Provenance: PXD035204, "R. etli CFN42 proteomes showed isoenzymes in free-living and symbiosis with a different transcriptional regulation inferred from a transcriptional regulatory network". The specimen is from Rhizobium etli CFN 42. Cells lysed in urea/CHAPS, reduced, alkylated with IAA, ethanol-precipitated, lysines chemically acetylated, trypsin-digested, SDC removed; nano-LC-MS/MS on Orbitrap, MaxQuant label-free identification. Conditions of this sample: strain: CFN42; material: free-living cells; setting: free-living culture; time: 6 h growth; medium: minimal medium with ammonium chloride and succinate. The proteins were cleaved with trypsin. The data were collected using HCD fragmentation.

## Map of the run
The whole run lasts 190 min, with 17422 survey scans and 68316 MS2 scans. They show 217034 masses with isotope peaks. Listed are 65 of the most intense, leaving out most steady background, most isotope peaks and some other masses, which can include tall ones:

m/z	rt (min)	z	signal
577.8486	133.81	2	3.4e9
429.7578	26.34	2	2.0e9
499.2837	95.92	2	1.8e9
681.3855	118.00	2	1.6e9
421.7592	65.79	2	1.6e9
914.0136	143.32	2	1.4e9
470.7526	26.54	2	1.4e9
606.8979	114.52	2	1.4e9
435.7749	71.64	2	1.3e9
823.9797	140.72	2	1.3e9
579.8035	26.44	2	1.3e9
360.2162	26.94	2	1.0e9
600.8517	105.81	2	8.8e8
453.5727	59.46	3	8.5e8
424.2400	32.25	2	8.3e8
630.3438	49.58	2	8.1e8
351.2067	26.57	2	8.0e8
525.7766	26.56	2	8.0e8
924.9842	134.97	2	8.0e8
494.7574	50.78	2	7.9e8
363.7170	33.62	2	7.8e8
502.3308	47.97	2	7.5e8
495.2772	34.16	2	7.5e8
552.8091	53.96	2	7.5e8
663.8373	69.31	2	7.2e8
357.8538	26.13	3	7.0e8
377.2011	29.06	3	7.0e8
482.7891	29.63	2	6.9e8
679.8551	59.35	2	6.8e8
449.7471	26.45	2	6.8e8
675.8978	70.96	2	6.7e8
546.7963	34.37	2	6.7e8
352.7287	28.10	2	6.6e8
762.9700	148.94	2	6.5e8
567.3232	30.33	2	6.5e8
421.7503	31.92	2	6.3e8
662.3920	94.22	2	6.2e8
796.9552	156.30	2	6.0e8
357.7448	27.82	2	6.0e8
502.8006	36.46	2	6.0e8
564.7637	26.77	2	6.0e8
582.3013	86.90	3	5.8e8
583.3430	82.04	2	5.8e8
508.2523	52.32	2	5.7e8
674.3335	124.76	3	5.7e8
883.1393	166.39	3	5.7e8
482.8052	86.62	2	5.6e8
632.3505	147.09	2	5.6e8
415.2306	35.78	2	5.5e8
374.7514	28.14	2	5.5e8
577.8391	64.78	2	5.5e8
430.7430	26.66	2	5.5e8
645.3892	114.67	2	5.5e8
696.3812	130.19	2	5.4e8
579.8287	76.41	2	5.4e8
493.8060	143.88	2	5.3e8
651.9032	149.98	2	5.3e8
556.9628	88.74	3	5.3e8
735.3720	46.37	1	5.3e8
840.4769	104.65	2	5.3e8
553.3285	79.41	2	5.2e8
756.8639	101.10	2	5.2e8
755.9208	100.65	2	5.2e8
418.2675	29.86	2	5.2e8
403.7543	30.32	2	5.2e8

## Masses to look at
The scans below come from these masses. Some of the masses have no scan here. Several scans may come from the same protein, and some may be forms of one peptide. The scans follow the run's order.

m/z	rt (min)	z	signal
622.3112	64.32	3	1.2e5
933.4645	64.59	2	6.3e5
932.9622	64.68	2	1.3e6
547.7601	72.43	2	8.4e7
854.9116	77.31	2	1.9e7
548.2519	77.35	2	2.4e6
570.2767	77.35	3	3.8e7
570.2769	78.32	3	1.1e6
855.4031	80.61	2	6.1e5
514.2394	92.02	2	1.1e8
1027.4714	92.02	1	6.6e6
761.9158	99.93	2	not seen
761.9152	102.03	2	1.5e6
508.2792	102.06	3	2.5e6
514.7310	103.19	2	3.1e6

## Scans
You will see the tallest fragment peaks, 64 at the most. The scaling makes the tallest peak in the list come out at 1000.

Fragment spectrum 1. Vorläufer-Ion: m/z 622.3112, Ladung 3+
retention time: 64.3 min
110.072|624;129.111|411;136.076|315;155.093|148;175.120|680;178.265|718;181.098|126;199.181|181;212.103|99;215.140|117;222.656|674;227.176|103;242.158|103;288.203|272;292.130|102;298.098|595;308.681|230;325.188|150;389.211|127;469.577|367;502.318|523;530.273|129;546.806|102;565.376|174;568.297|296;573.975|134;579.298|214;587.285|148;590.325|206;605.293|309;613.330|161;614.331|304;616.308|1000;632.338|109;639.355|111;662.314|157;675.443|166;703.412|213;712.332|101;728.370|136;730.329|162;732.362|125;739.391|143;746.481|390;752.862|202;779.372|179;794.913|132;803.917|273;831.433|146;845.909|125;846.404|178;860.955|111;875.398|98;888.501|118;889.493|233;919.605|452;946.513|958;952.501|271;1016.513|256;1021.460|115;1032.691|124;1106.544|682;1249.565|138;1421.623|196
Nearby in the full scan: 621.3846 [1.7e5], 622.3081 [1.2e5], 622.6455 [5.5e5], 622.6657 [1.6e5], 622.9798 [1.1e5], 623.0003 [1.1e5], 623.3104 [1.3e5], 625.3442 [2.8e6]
Leading candidate: ETIDRDYQVEGDLRR
Confidence in the match: 90%
Peak identities: 616.308 precursor-18^3+ | 175.120 y1 | 222.656 y3^2+ | 136.076 Imm-Y | 568.297 y9^2+ | 308.681 y5^2+ | 579.298 y14^3+ | 752.862 y12-17^2+ | 1421.623 b12 | 846.404 b14^2+ iso1 | 1249.565 b10 | 728.370 y6-17 | 845.909 b14^2+ | 1021.460 b8 | 712.332 b6-18 | 875.398 b7-18
Probably co-isolated: HC(+57.02)GWLTAATAR (2+, m/z 622.30): 298.098 b2 | 590.325 y6 | 703.412 y7 | 889.493 y8 | 946.513 y9 | 1106.544 y10

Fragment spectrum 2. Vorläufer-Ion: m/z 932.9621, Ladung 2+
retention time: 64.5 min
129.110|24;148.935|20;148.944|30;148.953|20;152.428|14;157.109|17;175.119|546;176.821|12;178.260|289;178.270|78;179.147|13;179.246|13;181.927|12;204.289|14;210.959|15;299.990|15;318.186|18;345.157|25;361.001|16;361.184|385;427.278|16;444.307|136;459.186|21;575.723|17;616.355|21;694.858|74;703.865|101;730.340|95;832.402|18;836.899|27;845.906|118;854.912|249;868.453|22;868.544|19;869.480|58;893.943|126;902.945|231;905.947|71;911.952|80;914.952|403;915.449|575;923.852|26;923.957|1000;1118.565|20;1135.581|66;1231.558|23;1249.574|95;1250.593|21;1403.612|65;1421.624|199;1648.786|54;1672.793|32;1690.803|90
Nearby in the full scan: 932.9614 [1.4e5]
The same neutral mass as scan 1, in a different charge state and at about the same time. The peaks in common include that scan's b10, b12, b14^2+ and y1.
Leading candidate: ETIDRDYQVEGDLRR
Confidence in the match: 99%
Peak identities: 923.957 precursor-18^2+ | 175.119 y1 | 1421.624 b12 | 444.307 y3 | 845.906 b14^2+ | 703.865 y11^2+ | 730.340 b6 | 1249.574 b10 | 1690.803 b14 | 694.858 y11-18^2+ | 1135.581 y9 | 1403.612 b12-18 | 1672.793 b14-18 | 836.899 b14-18^2+ | 1231.558 b10-18 | 868.453 y14^2+ | 616.355 y5 | 1118.565 y9-17 | 157.109 y1-18 | 427.278 y3-17

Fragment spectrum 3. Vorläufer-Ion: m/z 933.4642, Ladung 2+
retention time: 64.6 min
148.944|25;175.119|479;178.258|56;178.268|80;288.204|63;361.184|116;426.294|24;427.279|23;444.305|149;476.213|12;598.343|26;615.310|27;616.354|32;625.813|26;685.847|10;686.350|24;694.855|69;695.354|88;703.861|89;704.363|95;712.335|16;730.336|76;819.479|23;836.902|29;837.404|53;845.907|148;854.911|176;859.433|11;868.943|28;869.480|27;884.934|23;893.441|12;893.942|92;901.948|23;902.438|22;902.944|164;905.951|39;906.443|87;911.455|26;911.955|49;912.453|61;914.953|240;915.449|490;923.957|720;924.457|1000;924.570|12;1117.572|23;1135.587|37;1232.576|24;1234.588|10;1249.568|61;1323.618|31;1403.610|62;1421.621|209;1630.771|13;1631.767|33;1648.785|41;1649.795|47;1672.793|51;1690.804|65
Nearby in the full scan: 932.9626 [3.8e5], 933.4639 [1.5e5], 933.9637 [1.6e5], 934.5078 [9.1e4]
Leading candidate: ETIDRDYQVEGDLRR selected as M+1
Confidence in the match: 90%
Peak identities: 924.457 precursor-17^2+ | 923.957 precursor-18^2+ | 175.119 y1 | 1421.621 b12 | 444.305 y3 | 845.907 b14^2+ | 704.363 y11^2+ iso1 | 703.861 y11^2+ | 695.354 y11-17^2+ | 730.336 b6 | 694.855 y11-18^2+ | 1690.804 b14 | 1403.610 b12-18 | 1249.568 b10 | 837.404 b14-18^2+ iso1 | 1672.793 b14-18 | 1135.587 y9 | 616.354 y5 | 836.902 b14-18^2+ | 615.310 b5 | 598.343 y5-18 | 625.813 y10^2+ | 426.294 y3-18 | 427.279 y3-17 | 1117.572 y9-18 | 859.433 y14-18^2+

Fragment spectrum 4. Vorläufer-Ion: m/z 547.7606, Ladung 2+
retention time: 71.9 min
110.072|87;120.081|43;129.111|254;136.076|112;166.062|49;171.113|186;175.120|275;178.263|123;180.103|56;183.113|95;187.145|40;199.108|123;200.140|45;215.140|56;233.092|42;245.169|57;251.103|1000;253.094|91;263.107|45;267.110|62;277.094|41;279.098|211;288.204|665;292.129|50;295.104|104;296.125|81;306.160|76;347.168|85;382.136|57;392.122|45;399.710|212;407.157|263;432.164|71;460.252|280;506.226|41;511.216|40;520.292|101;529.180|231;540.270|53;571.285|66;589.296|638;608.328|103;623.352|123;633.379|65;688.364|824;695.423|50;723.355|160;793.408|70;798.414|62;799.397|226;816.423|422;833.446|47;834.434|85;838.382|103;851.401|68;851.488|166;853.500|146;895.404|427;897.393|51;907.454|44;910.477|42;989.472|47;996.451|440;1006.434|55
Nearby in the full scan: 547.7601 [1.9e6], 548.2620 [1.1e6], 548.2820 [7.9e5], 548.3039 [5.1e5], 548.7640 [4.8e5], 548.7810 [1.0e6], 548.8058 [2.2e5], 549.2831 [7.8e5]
Leading candidate: DYQVEGDLR
Confidence in the match: 99%
Peak identities: 251.103 a2 | 688.364 y6 | 288.204 y2 | 589.296 y5 | 816.423 y7 | 460.252 y4 | 175.120 y1 | 407.157 b3 | 799.397 y7-17 | 399.710 y7-18^2+ | 279.098 b2 | 136.076 Imm-Y | 571.285 y5-18 | 798.414 y7-18 | 292.129 YQ internal | 506.226 b4

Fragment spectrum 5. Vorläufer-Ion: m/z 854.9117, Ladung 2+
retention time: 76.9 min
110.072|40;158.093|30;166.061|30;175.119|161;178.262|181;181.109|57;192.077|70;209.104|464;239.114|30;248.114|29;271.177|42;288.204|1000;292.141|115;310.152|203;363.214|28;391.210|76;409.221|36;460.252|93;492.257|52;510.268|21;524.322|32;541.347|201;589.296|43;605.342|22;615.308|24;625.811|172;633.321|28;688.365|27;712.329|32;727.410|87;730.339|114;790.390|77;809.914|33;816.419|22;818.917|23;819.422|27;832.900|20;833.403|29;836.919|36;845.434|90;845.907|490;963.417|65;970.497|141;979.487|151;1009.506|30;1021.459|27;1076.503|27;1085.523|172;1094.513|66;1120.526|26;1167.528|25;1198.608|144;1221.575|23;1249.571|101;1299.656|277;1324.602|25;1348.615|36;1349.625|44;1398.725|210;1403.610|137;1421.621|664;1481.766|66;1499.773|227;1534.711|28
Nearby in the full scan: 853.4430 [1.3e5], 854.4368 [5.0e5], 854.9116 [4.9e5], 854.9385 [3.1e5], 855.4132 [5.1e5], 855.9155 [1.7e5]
Against scan 2, the neutral mass is about 156.10 Da lighter. The peaks in common include that scan's b6, b10, b12 and y1. Moved by the same mass, divided by the ion's charge: that scan's b14 to 1534.711 (b13 here), y3 to 288.204 (y2 here), y5 to 460.252 (y4 here), y9 to 979.487 (y8 here), y11^2+ to 625.811 (y10^2+ here).
Leading candidate: ETIDRDYQVEGDLR
Confidence in the match: 99%
Peak identities: 288.204 y2 | 1421.621 b12 | 845.907 precursor-18^2+ | 625.811 y10^2+ | 175.119 y1 | 979.487 y8 | 1403.610 b12-18 | 730.339 b6 | 1249.571 b10 | 460.252 y4 | 790.390 y13^2+ | 1094.513 y9 | 1349.625 y11-17 iso1 | 589.296 y5 | 271.177 y2-17 | 1348.615 y11-17 | 712.329 b6-18 | 158.093 y1-17 | 1534.711 b13 | 1076.503 y9-18 | 1021.459 b8 | 688.365 y6 | 1120.526 b9 | 615.308 b5 | 1221.575 a10 | 816.419 y7
Probably co-isolated: AHTVTLDNEGEPGLVR (2+, m/z 854.44): 209.104 b2 | 310.152 b3 | 409.221 b4 | 510.268 b5 | 541.347 y5 | 727.410 y7 | 970.497 y9 | 1085.523 y10 | 1167.528 b11 | 1198.608 y11 | 1299.656 y12 | 1398.725 y13 | 1499.773 y14

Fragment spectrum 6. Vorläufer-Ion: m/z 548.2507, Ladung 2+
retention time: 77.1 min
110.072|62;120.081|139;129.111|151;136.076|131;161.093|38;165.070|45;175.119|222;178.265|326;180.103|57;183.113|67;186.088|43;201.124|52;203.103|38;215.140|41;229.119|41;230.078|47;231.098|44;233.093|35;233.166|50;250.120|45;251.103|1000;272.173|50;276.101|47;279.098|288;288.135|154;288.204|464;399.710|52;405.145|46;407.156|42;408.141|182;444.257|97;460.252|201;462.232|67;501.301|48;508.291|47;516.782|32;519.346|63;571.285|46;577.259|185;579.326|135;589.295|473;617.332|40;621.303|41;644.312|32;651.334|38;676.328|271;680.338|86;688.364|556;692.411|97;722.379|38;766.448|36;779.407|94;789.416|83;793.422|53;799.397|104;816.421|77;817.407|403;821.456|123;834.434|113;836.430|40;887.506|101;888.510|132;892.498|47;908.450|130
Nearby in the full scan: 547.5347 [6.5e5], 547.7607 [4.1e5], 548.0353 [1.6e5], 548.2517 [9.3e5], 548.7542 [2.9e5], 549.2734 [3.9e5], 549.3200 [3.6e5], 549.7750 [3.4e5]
Relative to scan 4, the neutral mass is about 0.98 Da heavier. Shared peaks include scan 4's b2, y1, y2, y4, y5 and y6. Moved by the same mass: scan 4's b3 to 408.141, y7 to 817.407.
Leading candidate: DYQ(+0.98)VEGDLR
Confidence in the match: 99%
Peak identities: 251.103 a2 | 688.364 y6 | 589.295 y5 | 288.204 y2 | 817.407 y7 | 279.098 b2 | 175.119 y1 | 460.252 y4 | 408.141 b3 | 136.076 Imm-Y | 799.397 y7-18 | 201.124 Q(+0.98)V-28 internal | 571.285 y5-18 | 229.119 Q(+0.98)V internal

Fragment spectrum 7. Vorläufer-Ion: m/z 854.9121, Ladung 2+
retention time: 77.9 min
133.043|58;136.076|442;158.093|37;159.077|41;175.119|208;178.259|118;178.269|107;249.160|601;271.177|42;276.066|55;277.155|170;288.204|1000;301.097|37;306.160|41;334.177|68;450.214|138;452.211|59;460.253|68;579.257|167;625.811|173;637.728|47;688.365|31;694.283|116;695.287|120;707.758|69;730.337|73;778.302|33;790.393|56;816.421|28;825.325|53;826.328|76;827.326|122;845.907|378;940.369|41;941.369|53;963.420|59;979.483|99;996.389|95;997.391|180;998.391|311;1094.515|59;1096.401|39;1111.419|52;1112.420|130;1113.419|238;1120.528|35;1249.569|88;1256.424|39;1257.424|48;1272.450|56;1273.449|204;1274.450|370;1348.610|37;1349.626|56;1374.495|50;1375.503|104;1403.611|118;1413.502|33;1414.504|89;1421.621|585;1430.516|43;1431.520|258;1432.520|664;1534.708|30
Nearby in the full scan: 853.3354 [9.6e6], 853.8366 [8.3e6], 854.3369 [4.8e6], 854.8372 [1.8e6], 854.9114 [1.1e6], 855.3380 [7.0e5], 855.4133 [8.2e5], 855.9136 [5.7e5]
Same precursor as scan 5. Recurring here: scan 5's y2, y4, y6, y7, y8, y9, y10^2+ and y13^2+.
Leading candidate: ETIDRDYQVEGDLR
Confidence in the match: 99%
Peak identities: 288.204 y2 | 1421.621 b12 | 136.076 Imm-Y | 845.907 precursor-18^2+ | 175.119 y1 | 625.811 y10^2+ | 1403.611 b12-18 | 979.483 y8 | 1249.569 b10 | 730.337 b6 | 460.253 y4 | 1094.515 y9 | 790.393 y13^2+ | 271.177 y2-17 | 1348.610 y11-17 | 158.093 y1-17 | 1120.528 b9 | 688.365 y6 | 1534.708 b13 | 816.421 y7
Probably co-isolated: YLGTC(+57.02)DGNMDEGSMR (2+, m/z 853.34): 277.155 b2 | 306.160 y2 | 334.177 b3 | 450.214 y4 | 579.257 y5 | 694.283 y6 | 825.325 y7 | 996.389 y9 | 1111.419 y10

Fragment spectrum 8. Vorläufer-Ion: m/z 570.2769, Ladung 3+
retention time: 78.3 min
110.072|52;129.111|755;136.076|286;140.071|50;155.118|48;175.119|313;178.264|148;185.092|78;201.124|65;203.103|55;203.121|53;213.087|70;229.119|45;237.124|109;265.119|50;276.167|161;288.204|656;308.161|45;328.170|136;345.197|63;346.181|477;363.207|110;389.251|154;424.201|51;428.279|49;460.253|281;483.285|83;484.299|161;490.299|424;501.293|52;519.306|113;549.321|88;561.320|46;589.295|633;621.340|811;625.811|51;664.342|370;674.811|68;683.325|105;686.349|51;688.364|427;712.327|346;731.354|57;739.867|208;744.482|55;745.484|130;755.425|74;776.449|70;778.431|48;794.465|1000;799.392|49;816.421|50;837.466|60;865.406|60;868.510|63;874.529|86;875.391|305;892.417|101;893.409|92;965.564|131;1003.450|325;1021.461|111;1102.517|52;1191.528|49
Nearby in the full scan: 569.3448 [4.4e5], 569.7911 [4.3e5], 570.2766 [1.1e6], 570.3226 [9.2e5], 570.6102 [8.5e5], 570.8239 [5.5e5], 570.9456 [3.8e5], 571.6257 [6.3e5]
The same neutral mass as scan 5, in a different charge state. The peaks in common include scan 5's b8, y1, y2, y4, y5, y6, y7 and y10^2+.
Leading candidate: ETIDRDYQVEGDLR
Confidence in the match: 99%
Peak identities: 288.204 y2 | 589.295 y5 | 688.364 y6 | 712.327 b6-18 | 1003.450 b8-18 | 175.119 y1 | 875.391 b7-18 | 136.076 Imm-Y | 460.253 y4 | 739.867 y12^2+ | 1021.461 b8 | 683.325 y11^2+ | 893.409 b7 | 213.087 b2-18 | 674.811 y11-17^2+ | 201.124 ID-28 internal | 865.406 a7 | 731.354 y12-17^2+ | 203.103 a2 | 1102.517 b9-18 | 625.811 y10^2+ | 816.421 y7 | 799.392 y7-17 | 229.119 ID internal | 308.161 b5^2+

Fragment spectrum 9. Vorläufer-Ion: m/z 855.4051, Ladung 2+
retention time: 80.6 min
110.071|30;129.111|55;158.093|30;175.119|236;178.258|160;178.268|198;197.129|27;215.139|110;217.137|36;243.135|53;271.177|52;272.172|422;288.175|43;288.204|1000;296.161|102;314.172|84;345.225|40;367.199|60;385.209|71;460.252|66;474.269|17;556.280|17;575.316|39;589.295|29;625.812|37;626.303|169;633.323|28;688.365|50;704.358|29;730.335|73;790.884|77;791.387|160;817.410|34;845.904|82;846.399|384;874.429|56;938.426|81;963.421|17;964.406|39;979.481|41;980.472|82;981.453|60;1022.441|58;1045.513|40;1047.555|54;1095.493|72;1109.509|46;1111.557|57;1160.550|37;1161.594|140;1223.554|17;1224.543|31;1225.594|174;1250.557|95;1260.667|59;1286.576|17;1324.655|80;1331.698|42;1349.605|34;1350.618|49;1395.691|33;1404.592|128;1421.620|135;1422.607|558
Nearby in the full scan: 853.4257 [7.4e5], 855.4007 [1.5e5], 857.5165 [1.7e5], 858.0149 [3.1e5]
Compared with scan 7, the neutral mass is about 0.99 Da heavier. Shared peaks include that scan's b6, y1, y2, y4 and y6. Shifted by that mass: scan 7's b10 to 1250.557, b12 to 1422.607, y7 to 817.410, y8 to 980.472, y9 to 1095.493.
Leading candidate: ETIDRDYQ(+0.98)VEGDLR
Confidence in the match: 98%
Peak identities: 288.204 y2 | 1422.607 b12 | 846.399 precursor-18^2+ | 175.119 y1 | 626.303 y10^2+ | 1404.592 b12-18 | 215.139 TI internal | 1250.557 b10 | 980.472 y8 | 790.884 y13^2+ | 730.335 b6 | 1095.493 y9 | 460.252 y4 | 1022.441 b8 | 271.177 y2-17 | 688.365 y6 | 1350.618 y11-17 iso1 | 1349.605 y11-17 | 817.410 y7 | 158.093 y1-17 | 589.295 y5 | 197.129 TI-18 internal

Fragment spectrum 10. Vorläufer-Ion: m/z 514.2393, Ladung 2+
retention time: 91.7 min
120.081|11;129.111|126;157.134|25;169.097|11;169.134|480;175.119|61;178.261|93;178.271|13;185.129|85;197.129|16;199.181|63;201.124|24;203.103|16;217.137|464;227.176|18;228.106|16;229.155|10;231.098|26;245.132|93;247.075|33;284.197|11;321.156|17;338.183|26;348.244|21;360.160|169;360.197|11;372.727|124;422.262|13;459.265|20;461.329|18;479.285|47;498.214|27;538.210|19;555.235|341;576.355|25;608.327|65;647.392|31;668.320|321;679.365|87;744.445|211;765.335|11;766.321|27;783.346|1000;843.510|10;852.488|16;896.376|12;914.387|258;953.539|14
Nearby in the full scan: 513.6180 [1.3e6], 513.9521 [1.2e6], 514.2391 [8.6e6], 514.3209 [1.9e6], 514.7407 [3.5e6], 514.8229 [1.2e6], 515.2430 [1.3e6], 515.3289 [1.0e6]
Leading candidate: LMDLGC(+57.02)YR
Confidence in the match: 99%
Peak identities: 783.346 y6 | 217.137 a2 | 555.235 y4 | 668.320 y5 | 914.387 y7 | 360.160 b3 | 245.132 b2 | 175.119 y1 | 247.075 MD internal | 498.214 y3 | 766.321 y6-17 | 338.183 y2 | 538.210 y4-17 | 321.156 y2-17 | 896.376 y7-18 | 765.335 y6-18

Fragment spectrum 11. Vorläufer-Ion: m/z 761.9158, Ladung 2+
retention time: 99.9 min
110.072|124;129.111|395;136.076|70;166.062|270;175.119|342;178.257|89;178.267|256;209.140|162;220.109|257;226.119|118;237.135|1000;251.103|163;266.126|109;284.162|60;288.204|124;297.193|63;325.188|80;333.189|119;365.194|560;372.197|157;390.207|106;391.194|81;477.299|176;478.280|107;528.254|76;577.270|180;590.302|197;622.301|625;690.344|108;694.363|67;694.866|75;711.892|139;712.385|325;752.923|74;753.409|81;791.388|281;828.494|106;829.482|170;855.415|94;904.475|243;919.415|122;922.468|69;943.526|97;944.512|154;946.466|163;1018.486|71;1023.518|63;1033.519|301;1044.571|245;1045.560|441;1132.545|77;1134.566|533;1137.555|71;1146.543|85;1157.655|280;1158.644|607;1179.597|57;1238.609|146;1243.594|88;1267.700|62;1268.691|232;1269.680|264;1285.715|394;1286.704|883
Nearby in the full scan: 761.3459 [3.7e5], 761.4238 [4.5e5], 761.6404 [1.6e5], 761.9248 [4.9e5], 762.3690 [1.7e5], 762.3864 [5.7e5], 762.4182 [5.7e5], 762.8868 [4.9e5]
Leading candidate: VHQLTDAEVLQ(+0.98)IR
Confidence in the match: 95%
Peak identities: 237.135 b2 | 1286.704 y11 | 1158.644 y10 | 365.194 b3 | 1045.560 y9 | 175.119 y1 | 712.385 y12^2+ | 1269.680 y11-17 | 1268.691 y11-18 | 829.482 y7 | 209.140 a2 | 944.512 y8 | 110.072 Imm-H | 288.204 y2 | 266.126 HQ internal | 478.280 b4 | 753.409 precursor-17^2+ | 694.363 b6

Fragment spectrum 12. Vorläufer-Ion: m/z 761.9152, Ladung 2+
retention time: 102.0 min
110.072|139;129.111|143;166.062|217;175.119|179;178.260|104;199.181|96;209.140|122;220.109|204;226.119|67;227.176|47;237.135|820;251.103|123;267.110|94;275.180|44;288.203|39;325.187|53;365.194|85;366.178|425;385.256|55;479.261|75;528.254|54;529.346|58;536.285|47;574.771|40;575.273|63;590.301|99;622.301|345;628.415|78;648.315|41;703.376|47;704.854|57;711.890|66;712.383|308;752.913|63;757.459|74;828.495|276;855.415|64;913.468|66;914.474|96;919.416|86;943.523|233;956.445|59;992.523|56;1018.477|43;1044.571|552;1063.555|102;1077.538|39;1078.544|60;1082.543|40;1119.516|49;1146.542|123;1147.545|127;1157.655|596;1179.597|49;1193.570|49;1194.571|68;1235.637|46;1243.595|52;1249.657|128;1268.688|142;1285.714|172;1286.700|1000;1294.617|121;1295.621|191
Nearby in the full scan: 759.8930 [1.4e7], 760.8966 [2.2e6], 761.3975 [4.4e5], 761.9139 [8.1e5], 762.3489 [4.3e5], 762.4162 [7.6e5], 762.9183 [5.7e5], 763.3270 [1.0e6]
Same precursor as scan 11, but 2 min later. A modification may sit on another residue here, which would move the fragments between the two sites. Recurring here: that scan's b2, y1, y2, y11 and y12^2+.
Leading candidate: VHQ(+0.98)LTDAEVLQIR
Confidence in the match: 99%
Peak identities: 1286.700 y11 | 237.135 b2 | 1157.655 y10 | 1044.571 y9 | 366.178 b3 | 712.383 y12^2+ | 828.495 y7 | 943.523 y8 | 175.119 y1 | 1268.688 y11-18 | 110.072 Imm-H | 209.140 a2 | 267.110 HQ(+0.98) internal | 628.415 y5 | 479.261 b4 | 757.459 y6 | 752.913 precursor-18^2+ | 529.346 y4 | 703.376 y12-18^2+ | 1235.637 b11 | 288.203 y2

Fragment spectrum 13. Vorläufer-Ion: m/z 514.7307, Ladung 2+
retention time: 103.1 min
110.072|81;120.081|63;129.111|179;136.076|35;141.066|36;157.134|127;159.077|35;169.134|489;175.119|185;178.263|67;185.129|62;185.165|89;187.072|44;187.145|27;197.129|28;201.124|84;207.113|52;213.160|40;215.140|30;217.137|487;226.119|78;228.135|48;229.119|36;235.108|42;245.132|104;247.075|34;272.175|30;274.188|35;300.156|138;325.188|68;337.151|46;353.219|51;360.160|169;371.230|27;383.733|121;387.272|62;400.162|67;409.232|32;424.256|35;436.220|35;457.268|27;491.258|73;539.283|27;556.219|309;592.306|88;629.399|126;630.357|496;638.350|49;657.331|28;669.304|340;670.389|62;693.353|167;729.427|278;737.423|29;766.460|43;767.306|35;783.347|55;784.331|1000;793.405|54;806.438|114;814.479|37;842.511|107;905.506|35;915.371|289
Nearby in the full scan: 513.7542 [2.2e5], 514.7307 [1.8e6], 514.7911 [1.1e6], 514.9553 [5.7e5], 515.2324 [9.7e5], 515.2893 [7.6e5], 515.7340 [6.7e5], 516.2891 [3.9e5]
Leading candidate: unidentified

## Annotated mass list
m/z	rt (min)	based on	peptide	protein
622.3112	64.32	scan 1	ETIDRDYQVEGDLRR	rpsM
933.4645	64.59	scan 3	ETIDRDYQVEGDLRR selected as M+1	rpsM
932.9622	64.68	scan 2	ETIDRDYQVEGDLRR	rpsM
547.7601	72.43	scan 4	DYQVEGDLR	rpsM
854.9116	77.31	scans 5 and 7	ETIDRDYQVEGDLR	rpsM
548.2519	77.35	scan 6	DYQ(+0.98)VEGDLR	rpsM
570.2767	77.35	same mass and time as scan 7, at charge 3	ETIDRDYQVEGDLR	rpsM
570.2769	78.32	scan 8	ETIDRDYQVEGDLR	rpsM
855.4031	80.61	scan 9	ETIDRDYQ(+0.98)VEGDLR	rpsM
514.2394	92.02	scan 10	LMDLGC(+57.02)YR	rpsM
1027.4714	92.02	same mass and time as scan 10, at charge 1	LMDLGC(+57.02)YR	rpsM
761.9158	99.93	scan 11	VHQLTDAEVLQ(+0.98)IR	rpsM
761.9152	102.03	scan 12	VHQ(+0.98)LTDAEVLQIR	rpsM
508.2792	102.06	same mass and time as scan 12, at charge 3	VHQ(+0.98)LTDAEVLQIR	rpsM
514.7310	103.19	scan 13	unknown	-

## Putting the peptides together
- Scans 1, 2, 3, 4, 5, 6, 7, 8, 9, 10, 11 and 12: 5 peptides of Small ribosomal subunit protein uS13 (rpsM, Q2K9J4). These scans cover residues 45-72 and 81-88 of its 122 residues.